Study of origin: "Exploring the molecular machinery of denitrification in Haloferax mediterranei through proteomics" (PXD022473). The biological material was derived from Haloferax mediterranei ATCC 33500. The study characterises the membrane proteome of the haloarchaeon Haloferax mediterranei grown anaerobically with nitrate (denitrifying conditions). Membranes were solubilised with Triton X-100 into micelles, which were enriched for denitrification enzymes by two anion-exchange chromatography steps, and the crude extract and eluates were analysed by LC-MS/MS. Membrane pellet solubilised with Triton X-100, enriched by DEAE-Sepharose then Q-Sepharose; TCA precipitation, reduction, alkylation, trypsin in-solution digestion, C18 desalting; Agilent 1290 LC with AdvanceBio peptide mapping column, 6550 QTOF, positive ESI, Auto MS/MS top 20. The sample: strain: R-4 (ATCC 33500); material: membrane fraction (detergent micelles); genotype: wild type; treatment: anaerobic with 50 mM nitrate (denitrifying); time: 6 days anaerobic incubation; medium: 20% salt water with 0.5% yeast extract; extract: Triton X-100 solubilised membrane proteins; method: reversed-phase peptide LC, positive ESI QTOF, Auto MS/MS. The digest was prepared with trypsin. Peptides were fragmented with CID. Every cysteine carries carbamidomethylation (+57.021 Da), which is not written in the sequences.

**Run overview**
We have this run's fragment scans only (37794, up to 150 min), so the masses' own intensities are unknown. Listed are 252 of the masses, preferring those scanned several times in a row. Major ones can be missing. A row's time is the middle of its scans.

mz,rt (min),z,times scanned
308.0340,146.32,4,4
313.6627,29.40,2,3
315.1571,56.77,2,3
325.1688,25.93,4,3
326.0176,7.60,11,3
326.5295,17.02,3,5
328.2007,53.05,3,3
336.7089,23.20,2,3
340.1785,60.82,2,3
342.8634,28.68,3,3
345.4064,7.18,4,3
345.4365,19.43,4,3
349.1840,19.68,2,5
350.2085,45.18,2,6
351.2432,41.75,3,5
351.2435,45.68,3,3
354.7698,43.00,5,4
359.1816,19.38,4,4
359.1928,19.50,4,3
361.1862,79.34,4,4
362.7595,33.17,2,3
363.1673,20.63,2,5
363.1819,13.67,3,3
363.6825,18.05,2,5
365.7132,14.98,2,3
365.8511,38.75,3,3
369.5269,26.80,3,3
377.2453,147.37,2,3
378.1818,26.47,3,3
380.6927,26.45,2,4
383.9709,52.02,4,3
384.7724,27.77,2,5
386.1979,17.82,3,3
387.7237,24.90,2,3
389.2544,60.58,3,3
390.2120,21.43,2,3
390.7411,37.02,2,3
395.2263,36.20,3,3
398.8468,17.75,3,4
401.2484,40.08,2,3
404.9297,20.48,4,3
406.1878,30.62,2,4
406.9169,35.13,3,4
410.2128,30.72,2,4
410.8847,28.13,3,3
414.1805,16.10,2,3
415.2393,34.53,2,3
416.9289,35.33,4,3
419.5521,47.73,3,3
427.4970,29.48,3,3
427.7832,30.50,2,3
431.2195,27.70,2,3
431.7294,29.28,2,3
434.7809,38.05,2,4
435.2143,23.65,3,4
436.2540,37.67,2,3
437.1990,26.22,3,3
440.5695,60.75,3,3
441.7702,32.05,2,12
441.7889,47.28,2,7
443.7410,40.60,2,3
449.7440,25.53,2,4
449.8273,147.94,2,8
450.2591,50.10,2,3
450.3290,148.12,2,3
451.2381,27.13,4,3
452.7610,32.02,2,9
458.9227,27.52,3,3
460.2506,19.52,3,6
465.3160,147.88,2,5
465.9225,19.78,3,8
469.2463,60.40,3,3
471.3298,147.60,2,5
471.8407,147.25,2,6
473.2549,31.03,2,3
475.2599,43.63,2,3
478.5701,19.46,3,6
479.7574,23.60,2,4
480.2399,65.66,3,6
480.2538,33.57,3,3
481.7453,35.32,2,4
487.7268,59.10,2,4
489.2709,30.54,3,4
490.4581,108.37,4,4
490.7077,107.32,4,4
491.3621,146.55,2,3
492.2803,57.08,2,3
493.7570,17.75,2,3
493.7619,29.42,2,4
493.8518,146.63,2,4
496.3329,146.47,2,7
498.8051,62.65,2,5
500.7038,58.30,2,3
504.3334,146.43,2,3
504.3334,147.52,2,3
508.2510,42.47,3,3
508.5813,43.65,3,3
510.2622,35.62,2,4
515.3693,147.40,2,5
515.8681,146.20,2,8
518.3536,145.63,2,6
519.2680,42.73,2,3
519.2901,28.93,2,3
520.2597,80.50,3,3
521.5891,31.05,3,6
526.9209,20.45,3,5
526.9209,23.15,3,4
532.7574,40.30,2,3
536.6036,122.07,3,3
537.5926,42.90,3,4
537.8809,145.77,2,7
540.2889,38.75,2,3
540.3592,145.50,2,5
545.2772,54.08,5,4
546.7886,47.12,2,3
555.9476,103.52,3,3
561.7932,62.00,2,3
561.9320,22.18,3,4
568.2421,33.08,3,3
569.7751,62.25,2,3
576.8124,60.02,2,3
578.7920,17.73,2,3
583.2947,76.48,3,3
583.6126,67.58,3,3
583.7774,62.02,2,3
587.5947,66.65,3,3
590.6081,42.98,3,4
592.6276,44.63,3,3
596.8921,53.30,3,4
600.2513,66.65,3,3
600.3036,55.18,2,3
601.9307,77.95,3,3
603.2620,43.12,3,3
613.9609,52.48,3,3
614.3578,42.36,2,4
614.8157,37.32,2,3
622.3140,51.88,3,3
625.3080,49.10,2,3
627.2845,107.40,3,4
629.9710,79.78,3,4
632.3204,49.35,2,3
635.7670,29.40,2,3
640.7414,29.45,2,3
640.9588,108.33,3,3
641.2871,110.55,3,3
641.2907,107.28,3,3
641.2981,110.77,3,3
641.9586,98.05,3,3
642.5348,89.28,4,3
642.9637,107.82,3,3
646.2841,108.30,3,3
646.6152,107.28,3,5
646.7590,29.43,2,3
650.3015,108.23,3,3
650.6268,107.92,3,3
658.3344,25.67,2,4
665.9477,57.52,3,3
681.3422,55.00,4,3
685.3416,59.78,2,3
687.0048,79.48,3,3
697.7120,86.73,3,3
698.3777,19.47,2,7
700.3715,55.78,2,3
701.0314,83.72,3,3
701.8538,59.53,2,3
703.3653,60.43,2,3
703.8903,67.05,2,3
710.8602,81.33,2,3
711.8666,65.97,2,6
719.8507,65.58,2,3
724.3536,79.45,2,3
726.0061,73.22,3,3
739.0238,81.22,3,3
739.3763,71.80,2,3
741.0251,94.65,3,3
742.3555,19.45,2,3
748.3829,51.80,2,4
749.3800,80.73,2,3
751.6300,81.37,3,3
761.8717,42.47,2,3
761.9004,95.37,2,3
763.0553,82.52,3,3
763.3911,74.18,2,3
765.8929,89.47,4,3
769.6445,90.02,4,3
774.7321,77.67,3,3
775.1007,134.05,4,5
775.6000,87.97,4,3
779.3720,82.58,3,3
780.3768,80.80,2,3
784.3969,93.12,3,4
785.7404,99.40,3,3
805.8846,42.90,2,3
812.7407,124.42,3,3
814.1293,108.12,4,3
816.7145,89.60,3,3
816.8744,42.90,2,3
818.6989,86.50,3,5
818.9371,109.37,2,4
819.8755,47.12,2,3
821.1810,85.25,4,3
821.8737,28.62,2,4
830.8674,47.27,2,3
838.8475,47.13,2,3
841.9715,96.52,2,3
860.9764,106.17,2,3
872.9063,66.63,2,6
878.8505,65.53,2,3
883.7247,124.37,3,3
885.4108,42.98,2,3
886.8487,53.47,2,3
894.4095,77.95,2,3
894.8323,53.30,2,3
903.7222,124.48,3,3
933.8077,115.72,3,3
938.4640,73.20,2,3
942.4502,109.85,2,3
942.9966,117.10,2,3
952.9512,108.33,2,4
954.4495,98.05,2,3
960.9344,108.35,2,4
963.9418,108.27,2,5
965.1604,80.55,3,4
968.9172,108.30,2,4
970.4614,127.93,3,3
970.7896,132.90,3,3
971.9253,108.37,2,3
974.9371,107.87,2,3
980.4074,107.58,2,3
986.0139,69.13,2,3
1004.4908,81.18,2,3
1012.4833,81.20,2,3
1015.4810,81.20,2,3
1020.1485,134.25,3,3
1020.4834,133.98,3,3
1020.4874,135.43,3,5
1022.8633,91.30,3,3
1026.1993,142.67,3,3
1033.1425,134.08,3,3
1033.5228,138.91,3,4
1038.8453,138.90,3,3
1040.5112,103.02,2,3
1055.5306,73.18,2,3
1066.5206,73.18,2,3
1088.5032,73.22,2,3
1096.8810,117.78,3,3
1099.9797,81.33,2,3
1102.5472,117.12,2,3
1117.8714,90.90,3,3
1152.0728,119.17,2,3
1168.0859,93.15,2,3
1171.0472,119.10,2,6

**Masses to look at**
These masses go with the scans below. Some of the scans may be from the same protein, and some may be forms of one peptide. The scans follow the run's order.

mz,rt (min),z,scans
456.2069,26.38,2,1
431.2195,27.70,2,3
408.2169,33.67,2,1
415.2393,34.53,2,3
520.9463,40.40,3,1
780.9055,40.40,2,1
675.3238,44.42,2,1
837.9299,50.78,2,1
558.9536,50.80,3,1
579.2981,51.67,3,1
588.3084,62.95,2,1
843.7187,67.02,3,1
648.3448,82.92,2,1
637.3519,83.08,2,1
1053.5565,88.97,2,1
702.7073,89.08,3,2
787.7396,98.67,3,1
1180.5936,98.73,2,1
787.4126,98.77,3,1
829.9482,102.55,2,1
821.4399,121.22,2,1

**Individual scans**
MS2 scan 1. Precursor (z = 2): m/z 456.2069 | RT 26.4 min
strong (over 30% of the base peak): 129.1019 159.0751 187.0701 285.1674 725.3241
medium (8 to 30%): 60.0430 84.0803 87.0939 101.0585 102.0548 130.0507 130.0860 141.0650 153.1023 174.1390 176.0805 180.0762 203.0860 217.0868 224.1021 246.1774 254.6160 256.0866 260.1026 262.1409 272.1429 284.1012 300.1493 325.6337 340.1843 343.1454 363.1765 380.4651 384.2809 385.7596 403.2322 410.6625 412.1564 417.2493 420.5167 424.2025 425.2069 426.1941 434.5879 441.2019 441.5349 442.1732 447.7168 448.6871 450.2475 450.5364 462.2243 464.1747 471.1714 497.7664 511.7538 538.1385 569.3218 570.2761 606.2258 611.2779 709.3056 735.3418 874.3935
Ion assignments: 84.0803 (imm K-NH3); 102.0548 (imm E); 129.1019 (y1-H2O); 130.0860 (y1-NH3); 159.0751 (a2); 187.0701 (b2); 262.1409 (y2); 425.2069 (y3); 611.2779 (y4); 725.3241 (y5)
Proposed peptides:
* GENWYDK 0.90

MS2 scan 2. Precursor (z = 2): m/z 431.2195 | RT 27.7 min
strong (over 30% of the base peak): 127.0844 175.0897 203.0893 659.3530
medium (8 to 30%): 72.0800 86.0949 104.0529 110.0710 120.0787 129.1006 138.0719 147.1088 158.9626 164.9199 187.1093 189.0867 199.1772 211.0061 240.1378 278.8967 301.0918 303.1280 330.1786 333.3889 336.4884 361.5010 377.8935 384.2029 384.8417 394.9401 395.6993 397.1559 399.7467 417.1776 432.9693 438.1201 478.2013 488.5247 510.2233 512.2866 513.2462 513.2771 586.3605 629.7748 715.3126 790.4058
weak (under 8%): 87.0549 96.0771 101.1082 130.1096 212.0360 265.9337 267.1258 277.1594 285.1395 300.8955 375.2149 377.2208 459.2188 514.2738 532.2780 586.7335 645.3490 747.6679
Ion assignments: 72.0800 (imm V); 101.1082 (imm K); 104.0529 (imm M); 110.0710 (imm H); 120.0787 (imm F); 129.1006 (y1-H2O); 175.0897 (a2); 330.1786 (y5 2+); 384.2029 (internal FHV); 395.6993 (y6 2+); 512.2866 (y4); 513.2462 (internal FHVE); 659.3530 (y5); 715.3126 (b6); 790.4058 (y6)
Proposed peptides:
* AMFHVEK 0.90

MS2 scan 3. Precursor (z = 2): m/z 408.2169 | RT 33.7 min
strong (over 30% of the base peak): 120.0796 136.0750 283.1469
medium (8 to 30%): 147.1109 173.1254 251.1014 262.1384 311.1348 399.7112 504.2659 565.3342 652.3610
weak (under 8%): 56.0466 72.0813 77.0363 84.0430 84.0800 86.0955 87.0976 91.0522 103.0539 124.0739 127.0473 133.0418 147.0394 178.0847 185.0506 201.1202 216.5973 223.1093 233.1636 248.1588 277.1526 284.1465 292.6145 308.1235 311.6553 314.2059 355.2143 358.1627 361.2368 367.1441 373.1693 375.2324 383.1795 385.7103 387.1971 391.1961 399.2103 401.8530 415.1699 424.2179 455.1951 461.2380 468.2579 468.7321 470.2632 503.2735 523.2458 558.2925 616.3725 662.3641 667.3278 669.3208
Ion assignments: 84.0800 (imm K-NH3); 86.0955 (imm L/I); 120.0796 (imm F); 136.0750 (imm Y); 147.1109 (y1); 223.1093 (a2); 248.1588 (y2); 251.1014 (b2); 308.1235 (b3); 361.2368 (y3); 399.2103 (p-H2O 2+); 399.7112 (p-NH3 2+); 455.1951 (b4); 565.3342 (y5); 652.3610 (y6); 669.3208 (b6)
Proposed peptides:
* YSGFITK 0.99

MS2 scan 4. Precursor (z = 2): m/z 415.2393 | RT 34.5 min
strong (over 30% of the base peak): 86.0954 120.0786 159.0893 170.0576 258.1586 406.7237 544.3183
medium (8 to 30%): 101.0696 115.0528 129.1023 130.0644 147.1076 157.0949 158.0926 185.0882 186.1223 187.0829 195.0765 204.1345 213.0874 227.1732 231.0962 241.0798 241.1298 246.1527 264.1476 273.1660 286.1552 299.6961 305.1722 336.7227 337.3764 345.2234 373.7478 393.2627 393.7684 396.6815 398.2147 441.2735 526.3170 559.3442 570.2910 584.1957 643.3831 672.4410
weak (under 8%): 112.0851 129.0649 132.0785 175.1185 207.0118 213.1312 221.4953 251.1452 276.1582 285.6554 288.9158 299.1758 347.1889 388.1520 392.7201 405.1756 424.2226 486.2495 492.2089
Ion assignments: 86.0954 (imm L/I); 101.0696 (imm Q); 112.0851 (imm R-NH3); 158.0926 (y1-NH3); 159.0893 (imm W); 175.1185 (y1); 246.1527 (y2); 258.1586 (a2); 264.1476 (y5-NH3 2+); 286.1552 (b2); 406.7237 (p-NH3 2+); 544.3183 (y5); 643.3831 (y6)
Proposed peptides:
* WVQGIAR 0.95

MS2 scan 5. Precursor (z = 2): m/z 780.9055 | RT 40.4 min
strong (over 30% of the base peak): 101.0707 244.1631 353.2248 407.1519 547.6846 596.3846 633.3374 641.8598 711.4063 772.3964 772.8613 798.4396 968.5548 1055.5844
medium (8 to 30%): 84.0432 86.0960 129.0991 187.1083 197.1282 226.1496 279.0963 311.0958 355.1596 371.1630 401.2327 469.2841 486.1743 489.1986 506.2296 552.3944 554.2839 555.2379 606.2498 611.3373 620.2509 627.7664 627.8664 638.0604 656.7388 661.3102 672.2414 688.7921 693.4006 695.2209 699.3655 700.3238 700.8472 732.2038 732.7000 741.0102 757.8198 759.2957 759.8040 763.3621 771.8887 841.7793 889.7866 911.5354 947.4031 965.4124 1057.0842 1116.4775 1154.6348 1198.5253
Ion assignments: 84.0432 (imm Q-NH3); 86.0960 (imm L/I); 101.0707 (imm Q); 187.1083 (internal VS); 197.1282 (internal PV); 244.1631 (y2); 279.0963 (b2); 353.2248 (internal PVR); 407.1519 (b3); 489.1986 (b4-NH3); 506.2296 (b4); 596.3846 (y5); 633.3374 (y12-NH3 2+); 641.8598 (y12 2+); 693.4006 (y6-H2O); 699.3655 (y13 2+); 711.4063 (y6); 763.3621 (b7); 771.8887 (p-H2O 2+); 772.3964 (p-NH3 2+); 798.4396 (y7); 911.5354 (y8); 947.4031 (b9-H2O); 965.4124 (b9); 968.5548 (y9); 1055.5844 (y10); 1154.6348 (y11)
Proposed peptides:
* YDQVSGISDPVRPK 0.99

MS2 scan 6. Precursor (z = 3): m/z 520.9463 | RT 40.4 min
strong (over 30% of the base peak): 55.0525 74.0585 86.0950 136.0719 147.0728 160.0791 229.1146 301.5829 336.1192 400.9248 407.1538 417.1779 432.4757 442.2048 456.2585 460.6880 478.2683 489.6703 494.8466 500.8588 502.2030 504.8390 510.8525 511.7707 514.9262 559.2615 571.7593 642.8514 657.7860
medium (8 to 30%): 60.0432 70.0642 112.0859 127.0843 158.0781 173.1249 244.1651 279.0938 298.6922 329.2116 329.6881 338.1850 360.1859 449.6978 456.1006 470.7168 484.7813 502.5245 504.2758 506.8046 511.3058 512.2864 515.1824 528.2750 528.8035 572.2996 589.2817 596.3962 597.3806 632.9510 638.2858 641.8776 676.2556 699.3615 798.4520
The same neutral mass as scan 5, in a different charge state and at about the same time. Recurring here: scan 5's b2, b3, y2, y5, y7 and y13 2+.
Ion assignments: 60.0432 (imm S); 70.0642 (imm P); 86.0950 (imm L/I); 112.0859 (imm R-NH3); 244.1651 (y2); 279.0938 (b2); 298.6922 (y5 2+); 407.1538 (b3); 484.7813 (y9 2+); 514.9262 (p-H2O 3+); 596.3962 (y5); 699.3615 (y13 2+); 798.4520 (y7)
Proposed peptides:
* YDQVSGISDPVRPK 0.90

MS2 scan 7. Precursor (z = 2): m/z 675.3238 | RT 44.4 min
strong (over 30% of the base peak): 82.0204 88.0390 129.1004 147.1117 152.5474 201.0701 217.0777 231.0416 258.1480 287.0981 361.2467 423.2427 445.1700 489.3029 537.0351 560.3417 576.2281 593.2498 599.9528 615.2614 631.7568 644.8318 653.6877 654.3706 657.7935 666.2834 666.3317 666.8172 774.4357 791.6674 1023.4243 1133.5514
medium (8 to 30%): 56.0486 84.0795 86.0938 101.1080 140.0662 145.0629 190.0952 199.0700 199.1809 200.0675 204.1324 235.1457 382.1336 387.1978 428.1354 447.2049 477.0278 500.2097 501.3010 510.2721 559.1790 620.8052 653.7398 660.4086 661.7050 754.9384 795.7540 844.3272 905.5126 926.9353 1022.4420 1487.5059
Ion assignments: 84.0795 (imm K-NH3); 86.0938 (imm L/I); 88.0390 (a1); 101.1080 (imm K); 147.1117 (y1); 199.0700 (b2-H2O); 217.0777 (b2); 361.2467 (y3); 428.1354 (b5-NH3); 445.1700 (b5); 489.3029 (y4); 510.2721 (y9 2+); 559.1790 (b6-NH3); 560.3417 (y5); 666.8172 (p-NH3 2+); 774.4357 (y7); 844.3272 (b9-NH3); 1133.5514 (y11)
Proposed peptides:
* DTGGNMDVAQLTK 0.99

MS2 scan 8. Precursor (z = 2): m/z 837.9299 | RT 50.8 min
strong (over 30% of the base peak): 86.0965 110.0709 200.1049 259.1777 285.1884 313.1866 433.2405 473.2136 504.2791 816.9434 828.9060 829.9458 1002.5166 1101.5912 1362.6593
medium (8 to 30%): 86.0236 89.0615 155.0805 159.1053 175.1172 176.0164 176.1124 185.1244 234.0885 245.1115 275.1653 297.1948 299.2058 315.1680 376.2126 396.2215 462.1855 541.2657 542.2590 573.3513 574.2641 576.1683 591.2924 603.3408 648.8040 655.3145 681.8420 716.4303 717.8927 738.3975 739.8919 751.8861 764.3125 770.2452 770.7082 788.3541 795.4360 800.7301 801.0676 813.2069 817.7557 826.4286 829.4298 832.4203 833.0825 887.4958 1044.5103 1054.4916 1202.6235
Ion assignments: 86.0965 (imm L/I); 200.1049 (b3); 313.1866 (b4); 376.2126 (y3); 433.2405 (y4); 473.2136 (b5); 504.2791 (y5); 574.2641 (b6); 603.3408 (y6); 655.3145 (b7-H2O); 681.8420 (y13 2+); 716.4303 (y7); 788.3541 (b8); 828.9060 (p-H2O 2+); 829.4298 (p-NH3 2+); 887.4958 (y9); 1002.5166 (y10); 1054.4916 (b11-H2O); 1101.5912 (y11); 1202.6235 (y12); 1362.6593 (y13)
Proposed peptides:
* AGAICTVDGNLVAGTQK 0.99

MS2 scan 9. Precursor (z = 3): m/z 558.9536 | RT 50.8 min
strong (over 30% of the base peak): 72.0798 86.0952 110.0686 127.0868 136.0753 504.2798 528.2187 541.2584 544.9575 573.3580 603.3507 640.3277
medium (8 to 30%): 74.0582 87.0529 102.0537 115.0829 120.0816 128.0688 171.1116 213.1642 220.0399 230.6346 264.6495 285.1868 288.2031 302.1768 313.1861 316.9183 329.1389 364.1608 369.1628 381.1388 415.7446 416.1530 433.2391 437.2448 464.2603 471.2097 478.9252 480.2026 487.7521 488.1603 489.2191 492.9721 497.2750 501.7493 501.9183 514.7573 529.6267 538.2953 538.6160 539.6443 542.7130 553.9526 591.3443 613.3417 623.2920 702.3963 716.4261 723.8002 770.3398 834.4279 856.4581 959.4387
The same neutral mass as scan 8, in a different charge state and at about the same time. Shared peaks include scan 8's b4, y4, y5, y6 and y7.
Ion assignments: 72.0798 (imm V); 86.0952 (imm L/I); 302.1768 (y6 2+); 313.1861 (b4); 415.7446 (y8 2+); 433.2391 (y4); 504.2798 (y5); 603.3507 (y6); 716.4261 (y7); 770.3398 (b8-H2O); 959.4387 (b10)
Proposed peptides:
* AGAICTVDGNLVAGTQK 0.90

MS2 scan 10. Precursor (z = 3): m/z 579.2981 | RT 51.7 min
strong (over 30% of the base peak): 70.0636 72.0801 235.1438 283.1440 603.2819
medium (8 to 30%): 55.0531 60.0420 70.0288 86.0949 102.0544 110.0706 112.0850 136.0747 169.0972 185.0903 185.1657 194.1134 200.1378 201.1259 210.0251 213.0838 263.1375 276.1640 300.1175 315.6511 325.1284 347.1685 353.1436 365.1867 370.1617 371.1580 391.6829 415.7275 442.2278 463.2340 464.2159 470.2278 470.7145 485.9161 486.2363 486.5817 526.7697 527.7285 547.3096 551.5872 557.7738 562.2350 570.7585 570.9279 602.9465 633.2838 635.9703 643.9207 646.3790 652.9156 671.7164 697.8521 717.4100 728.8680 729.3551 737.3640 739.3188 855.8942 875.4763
Ion assignments: 70.0636 (imm P); 72.0801 (imm V); 102.0544 (imm E); 136.0747 (imm Y); 235.1438 (a2); 263.1375 (b2); 300.1175 (internal PDS); 547.3096 (y5); 633.2838 (b6); 646.3790 (y6); 717.4100 (y7); 728.8680 (y15-NH3 2+); 737.3640 (y15 2+); 875.4763 (y9)
Proposed peptides:
* YVPDSAVEGTAVVTAEK 0.90

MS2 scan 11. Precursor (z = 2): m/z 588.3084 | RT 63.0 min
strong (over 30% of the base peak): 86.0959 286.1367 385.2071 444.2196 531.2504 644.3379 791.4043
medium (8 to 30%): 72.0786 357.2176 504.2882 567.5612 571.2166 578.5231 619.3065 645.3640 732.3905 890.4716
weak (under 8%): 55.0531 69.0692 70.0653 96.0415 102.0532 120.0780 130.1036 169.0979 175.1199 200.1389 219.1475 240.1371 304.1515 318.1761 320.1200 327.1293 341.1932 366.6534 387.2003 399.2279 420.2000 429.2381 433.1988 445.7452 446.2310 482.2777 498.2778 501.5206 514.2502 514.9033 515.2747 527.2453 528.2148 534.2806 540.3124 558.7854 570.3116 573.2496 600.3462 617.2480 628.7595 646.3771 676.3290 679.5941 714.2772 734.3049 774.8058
Ion assignments: 70.0653 (imm P); 72.0786 (imm V); 86.0959 (imm L/I); 120.0780 (imm F); 175.1199 (y1); 286.1367 (b3); 385.2071 (b4); 387.2003 (y3); 444.2196 (y4); 445.7452 (y8 2+); 531.2504 (y5); 644.3379 (y6); 645.3640 (b6); 732.3905 (b7); 791.4043 (y7); 890.4716 (y8)
Proposed peptides:
* GDLVFISGPDR 0.99

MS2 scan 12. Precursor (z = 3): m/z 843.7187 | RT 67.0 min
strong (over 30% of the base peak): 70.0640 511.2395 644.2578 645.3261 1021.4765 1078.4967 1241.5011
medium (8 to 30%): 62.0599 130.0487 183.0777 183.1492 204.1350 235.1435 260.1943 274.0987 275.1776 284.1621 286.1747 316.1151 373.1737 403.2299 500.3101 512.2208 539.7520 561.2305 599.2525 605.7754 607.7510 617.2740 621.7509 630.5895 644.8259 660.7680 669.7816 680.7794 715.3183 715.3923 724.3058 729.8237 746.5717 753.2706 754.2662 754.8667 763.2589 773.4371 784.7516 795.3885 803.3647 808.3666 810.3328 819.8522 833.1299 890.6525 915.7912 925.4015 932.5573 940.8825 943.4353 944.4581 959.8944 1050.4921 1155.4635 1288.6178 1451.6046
Ion assignments: 70.0640 (imm P); 130.0487 (b1); 183.0777 (b2-H2O); 204.1350 (y3 2+); 260.1943 (y2); 316.1151 (b3); 511.2395 (y9 2+); 539.7520 (y10 2+); 644.2578 (b6); 644.8259 (y12 2+); 645.3261 (y12 2+ 13C); 660.7680 (b13-H2O 2+); 669.7816 (b13 2+); 803.3647 (b16 2+); 925.4015 (b9); 943.4353 (y18 2+); 959.8944 (b19-H2O 2+); 1021.4765 (y9); 1078.4967 (y10); 1241.5011 (b12); 1288.6178 (y12); 1451.6046 (b14)
Proposed peptides:
* [Acetyl]-SADDGRPPSNDSPLGPDTDEGFLK 0.90

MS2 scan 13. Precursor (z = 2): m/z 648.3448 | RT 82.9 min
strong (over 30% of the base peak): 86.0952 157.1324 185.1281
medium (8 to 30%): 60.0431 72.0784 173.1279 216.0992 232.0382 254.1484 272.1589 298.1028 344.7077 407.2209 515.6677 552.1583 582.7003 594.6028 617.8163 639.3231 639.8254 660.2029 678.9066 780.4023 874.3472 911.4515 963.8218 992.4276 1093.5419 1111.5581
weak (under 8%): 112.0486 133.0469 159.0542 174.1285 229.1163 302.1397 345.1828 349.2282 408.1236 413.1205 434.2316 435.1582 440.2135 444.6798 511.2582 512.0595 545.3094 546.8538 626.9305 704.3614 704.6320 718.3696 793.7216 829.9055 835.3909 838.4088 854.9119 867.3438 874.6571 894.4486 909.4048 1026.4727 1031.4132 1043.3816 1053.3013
Ion assignments: none
Proposed peptides: unknown

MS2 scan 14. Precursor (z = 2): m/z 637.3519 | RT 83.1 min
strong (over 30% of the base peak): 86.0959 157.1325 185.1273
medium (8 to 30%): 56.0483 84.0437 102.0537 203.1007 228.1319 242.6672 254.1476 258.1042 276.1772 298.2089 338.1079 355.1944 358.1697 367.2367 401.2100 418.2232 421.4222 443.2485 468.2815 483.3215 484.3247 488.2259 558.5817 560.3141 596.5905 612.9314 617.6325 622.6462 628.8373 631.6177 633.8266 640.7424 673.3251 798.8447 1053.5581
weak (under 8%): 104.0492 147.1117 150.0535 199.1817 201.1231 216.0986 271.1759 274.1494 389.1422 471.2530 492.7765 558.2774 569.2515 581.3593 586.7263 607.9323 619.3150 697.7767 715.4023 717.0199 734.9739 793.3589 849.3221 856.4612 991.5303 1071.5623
Ion assignments: 86.0959 (imm L/I); 157.1325 (a2); 185.1273 (b2); 201.1231 (internal IS); 216.0986 (internal TN); 228.1319 (internal NL); 254.1476 (b3-H2O); 358.1697 (internal AATN); 367.2367 (b4-H2O); 401.2100 (y4-NH3); 418.2232 (y4); 443.2485 (internal ITLD); 468.2815 (b5-H2O); 471.2530 (y5-H2O); 560.3141 (y6); 581.3593 (b6-H2O); 628.8373 (p-NH3 2+); 856.4612 (b9); 1053.5581 (b11-H2O); 1071.5623 (b11)
Proposed peptides:
* AISITLDAATNLA 0.90

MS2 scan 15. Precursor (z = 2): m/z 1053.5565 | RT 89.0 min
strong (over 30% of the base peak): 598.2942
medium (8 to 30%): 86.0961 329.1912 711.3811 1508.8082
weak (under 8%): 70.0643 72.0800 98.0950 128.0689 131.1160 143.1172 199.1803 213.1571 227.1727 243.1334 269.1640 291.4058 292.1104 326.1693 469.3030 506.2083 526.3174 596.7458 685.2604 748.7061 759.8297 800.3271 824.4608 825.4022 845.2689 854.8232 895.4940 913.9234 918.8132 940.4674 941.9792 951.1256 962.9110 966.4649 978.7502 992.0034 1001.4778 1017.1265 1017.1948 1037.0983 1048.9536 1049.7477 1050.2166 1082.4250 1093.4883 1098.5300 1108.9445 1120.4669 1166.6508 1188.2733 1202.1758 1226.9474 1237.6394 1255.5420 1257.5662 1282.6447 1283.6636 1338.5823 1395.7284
Ion assignments: 70.0643 (imm P); 72.0800 (imm V); 86.0961 (imm L/I); 199.1803 (a2); 227.1727 (b2); 243.1334 (internal IE); 329.1912 (y3); 469.3030 (b4); 598.2942 (y6); 711.3811 (y7); 824.4608 (y8); 895.4940 (y9); 940.4674 (y18 2+); 966.4649 (b9-NH3); 1098.5300 (b10); 1237.6394 (y12); 1282.6447 (b12); 1395.7284 (b13); 1508.8082 (b14)
Proposed peptides:
* LLIEEGDVNDIALIPGDPGR 0.90

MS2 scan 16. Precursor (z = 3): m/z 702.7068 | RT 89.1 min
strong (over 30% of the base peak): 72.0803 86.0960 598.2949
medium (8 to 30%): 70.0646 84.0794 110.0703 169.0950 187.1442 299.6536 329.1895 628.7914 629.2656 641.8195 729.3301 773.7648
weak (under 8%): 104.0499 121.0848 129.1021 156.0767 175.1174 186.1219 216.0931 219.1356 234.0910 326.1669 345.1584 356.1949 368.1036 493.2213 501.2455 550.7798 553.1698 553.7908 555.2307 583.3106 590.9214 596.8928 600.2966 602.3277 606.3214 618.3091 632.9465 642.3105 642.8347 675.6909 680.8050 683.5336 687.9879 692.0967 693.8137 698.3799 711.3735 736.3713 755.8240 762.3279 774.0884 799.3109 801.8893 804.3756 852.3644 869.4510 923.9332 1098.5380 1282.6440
The same neutral mass as scan 15, in a different charge state and at about the same time. The peaks in common include scan 15's b10, b12, y3, y6 and y7.
Ion assignments: 70.0646 (imm P); 72.0803 (imm V); 86.0960 (imm L/I); 175.1174 (y1); 299.6536 (y6 2+); 329.1895 (y3); 356.1949 (y7 2+); 501.2455 (y5); 553.7908 (y11-NH3 2+); 598.2949 (y6); 711.3735 (y7); 869.4510 (b8); 1098.5380 (b10); 1282.6440 (b12)
Proposed peptides:
* LLIEEGDVNDIALIPGDPGR 0.85

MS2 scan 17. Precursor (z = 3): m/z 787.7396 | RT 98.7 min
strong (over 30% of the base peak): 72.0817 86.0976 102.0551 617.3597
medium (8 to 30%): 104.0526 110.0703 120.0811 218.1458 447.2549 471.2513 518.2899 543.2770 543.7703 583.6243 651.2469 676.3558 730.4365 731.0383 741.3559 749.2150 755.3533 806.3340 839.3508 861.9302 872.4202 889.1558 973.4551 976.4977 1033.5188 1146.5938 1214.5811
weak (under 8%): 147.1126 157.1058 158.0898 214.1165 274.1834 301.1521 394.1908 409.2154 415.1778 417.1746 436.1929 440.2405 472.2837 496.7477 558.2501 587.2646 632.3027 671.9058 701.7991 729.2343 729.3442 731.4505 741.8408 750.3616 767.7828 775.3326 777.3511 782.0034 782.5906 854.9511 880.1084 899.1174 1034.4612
Ion assignments: 72.0817 (imm V); 86.0976 (imm L/I); 102.0551 (imm E); 104.0526 (imm M); 147.1126 (y1); 218.1458 (y2); 415.1778 (internal EIGD); 417.1746 (internal IGDM); 447.2549 (y5); 518.2899 (y6); 617.3597 (y7); 730.4365 (y8); 872.4202 (y17-NH3 2+); 976.4977 (y10); 1033.5188 (y11); 1146.5938 (y12); 1214.5811 (b12)
Proposed peptides:
* VGTTGALQEDIEIGDMIVATGAAK isolated at M+1 0.90

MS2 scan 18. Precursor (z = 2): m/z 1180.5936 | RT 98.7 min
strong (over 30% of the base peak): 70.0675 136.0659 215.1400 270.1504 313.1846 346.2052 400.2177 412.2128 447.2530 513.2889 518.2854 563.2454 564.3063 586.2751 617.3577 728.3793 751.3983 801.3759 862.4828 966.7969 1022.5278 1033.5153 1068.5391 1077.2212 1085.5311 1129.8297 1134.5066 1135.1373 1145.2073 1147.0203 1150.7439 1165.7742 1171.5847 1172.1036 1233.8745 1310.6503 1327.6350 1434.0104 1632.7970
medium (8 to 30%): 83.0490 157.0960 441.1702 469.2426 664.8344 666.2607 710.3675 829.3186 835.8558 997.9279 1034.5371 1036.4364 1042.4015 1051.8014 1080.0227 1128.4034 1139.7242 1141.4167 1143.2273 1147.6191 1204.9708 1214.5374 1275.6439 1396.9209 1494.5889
Ion assignments: 157.0960 (b2); 313.1846 (internal ALQ); 346.2052 (y4); 447.2530 (y5); 469.2426 (b6-H2O); 518.2854 (y6); 617.3577 (y7); 710.3675 (b8-H2O); 728.3793 (b8); 1033.5153 (y11); 1085.5311 (b11); 1171.5847 (p-H2O 2+); 1172.1036 (p-NH3 2+); 1275.6439 (y13); 1310.6503 (b13-NH3); 1327.6350 (b13); 1632.7970 (y16)
Proposed peptides:
* VGTTGALQEDIEIGDMIVATGAAK 0.90

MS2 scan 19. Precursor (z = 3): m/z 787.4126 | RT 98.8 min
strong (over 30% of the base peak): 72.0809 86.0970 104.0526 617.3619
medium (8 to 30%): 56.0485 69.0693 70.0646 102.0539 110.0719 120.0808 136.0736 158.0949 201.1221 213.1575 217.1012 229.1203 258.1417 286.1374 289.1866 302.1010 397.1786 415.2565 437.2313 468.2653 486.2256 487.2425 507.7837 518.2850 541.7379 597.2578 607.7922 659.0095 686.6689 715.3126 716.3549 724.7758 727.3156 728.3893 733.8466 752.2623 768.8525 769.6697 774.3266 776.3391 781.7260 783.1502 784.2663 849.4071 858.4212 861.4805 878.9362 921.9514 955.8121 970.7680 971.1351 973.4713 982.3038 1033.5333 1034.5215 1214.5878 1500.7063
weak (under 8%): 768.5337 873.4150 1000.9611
The same neutral mass as scan 18, at another charge and at about the same time. Recurring here: scan 18's b8, y6, y7 and y11.
Ion assignments: 72.0809 (imm V); 86.0970 (imm L/I); 102.0539 (imm E); 104.0526 (imm M); 201.1221 (y2-NH3); 258.1417 (b3); 286.1374 (internal IGD); 289.1866 (y3); 487.2425 (b6); 518.2850 (y6); 617.3619 (y7); 728.3893 (b8); 781.7260 (p-NH3 3+); 861.4805 (y9); 1033.5333 (y11); 1214.5878 (b12)
Proposed peptides:
* VGTTGALQEDIEIGDMIVATGAAK 0.90

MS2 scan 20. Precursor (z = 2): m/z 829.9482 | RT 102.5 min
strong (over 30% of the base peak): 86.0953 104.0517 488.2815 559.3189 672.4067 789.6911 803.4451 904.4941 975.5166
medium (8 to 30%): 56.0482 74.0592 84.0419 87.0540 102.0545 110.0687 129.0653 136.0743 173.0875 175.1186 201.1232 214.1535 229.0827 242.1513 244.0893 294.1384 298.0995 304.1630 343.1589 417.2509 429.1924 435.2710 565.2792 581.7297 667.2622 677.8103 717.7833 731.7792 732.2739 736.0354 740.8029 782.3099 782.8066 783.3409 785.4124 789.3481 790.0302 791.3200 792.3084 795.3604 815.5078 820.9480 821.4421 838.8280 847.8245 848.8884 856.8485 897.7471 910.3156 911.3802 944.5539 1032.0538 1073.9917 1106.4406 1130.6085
Ion assignments: 74.0592 (imm T); 86.0953 (imm L/I); 102.0545 (imm E); 175.1186 (y1); 214.1535 (a2); 242.1513 (b2); 435.2710 (y3); 815.5078 (y7); 820.9480 (p-H2O 2+); 821.4421 (p-NH3 2+); 944.5539 (y8); 1130.6085 (y10)
Proposed peptides:
* QLWTADEGPLLFIR 0.90

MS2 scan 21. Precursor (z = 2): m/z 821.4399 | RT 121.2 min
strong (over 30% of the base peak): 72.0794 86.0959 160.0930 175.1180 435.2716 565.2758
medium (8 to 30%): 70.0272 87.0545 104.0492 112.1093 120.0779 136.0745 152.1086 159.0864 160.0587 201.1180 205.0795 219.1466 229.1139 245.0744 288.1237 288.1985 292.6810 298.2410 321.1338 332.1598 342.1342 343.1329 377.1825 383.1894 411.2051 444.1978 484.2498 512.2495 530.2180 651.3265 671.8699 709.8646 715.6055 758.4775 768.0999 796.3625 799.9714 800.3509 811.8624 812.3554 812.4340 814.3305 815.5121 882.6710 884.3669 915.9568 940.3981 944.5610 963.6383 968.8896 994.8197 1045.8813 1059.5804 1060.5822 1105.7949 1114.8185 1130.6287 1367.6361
Against scan 20, this peptide measures about 17.02 Da lighter. Shared peaks include that scan's y1, y3, y7, y8 and y10.
Ion assignments: 86.0959 (imm L/I); 120.0779 (imm F); 175.1180 (y1); 288.1985 (y2); 411.2051 (b3); 435.2716 (y3); 512.2495 (b4); 565.2758 (b5-H2O); 758.4775 (y6); 812.4340 (p-H2O 2+); 815.5121 (y7); 884.3669 (b8); 944.5610 (y8); 1059.5804 (y9); 1060.5822 (y9 13C); 1130.6287 (y10)
Proposed peptides:
* [Gln->pyro-Glu]-QLWTADEGPLLFIR 0.99

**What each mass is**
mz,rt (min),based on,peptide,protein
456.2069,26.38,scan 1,GENWYDK,sec11
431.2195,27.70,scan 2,AMFHVEK,sec11
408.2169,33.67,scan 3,YSGFITK,sec11
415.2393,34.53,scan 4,WVQGIAR,sec11
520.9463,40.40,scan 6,YDQVSGISDPVRPK,sec11
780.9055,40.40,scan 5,YDQVSGISDPVRPK,sec11
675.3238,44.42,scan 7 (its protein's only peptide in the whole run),DTGGNMDVAQLTK,Acetamidase (I3R4U9) (rests on one peptide)
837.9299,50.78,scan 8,AGAICTVDGNLVAGTQK,udp
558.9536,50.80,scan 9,AGAICTVDGNLVAGTQK,udp
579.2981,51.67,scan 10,YVPDSAVEGTAVVTAEK,sec11
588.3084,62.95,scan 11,GDLVFISGPDR,sec11
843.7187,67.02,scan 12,[Acetyl]-SADDGRPPSNDSPLGPDTDEGFLK,sec11
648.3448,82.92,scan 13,unknown,-
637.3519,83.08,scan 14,AISITLDAATNLA,udp
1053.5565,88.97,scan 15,LLIEEGDVNDIALIPGDPGR,udp
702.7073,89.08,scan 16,LLIEEGDVNDIALIPGDPGR,udp
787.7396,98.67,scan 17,VGTTGALQEDIEIGDMIVATGAAK isolated at M+1,udp
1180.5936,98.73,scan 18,VGTTGALQEDIEIGDMIVATGAAK,udp
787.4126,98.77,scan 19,VGTTGALQEDIEIGDMIVATGAAK,udp
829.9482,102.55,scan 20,QLWTADEGPLLFIR,sec11
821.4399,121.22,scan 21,[Gln->pyro-Glu]-QLWTADEGPLLFIR,sec11

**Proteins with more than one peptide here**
- Scans 1, 2, 3, 4, 5, 6, 10, 11, 12, 20 and 21: 9 peptides of Signal peptidase (sec11, I3R0I7). These scans cover residues 2-39, 80-107, 139-152, 173-179 and 186-206 of its 291 residues.
- Scans 8, 9, 14, 15, 16, 17, 18 and 19: 4 peptides of Nucleoside phosphorylase (udp, I3R7U7). These scans cover residues 7-26, 88-111, 195-211 and 230-242 of its 242 residues.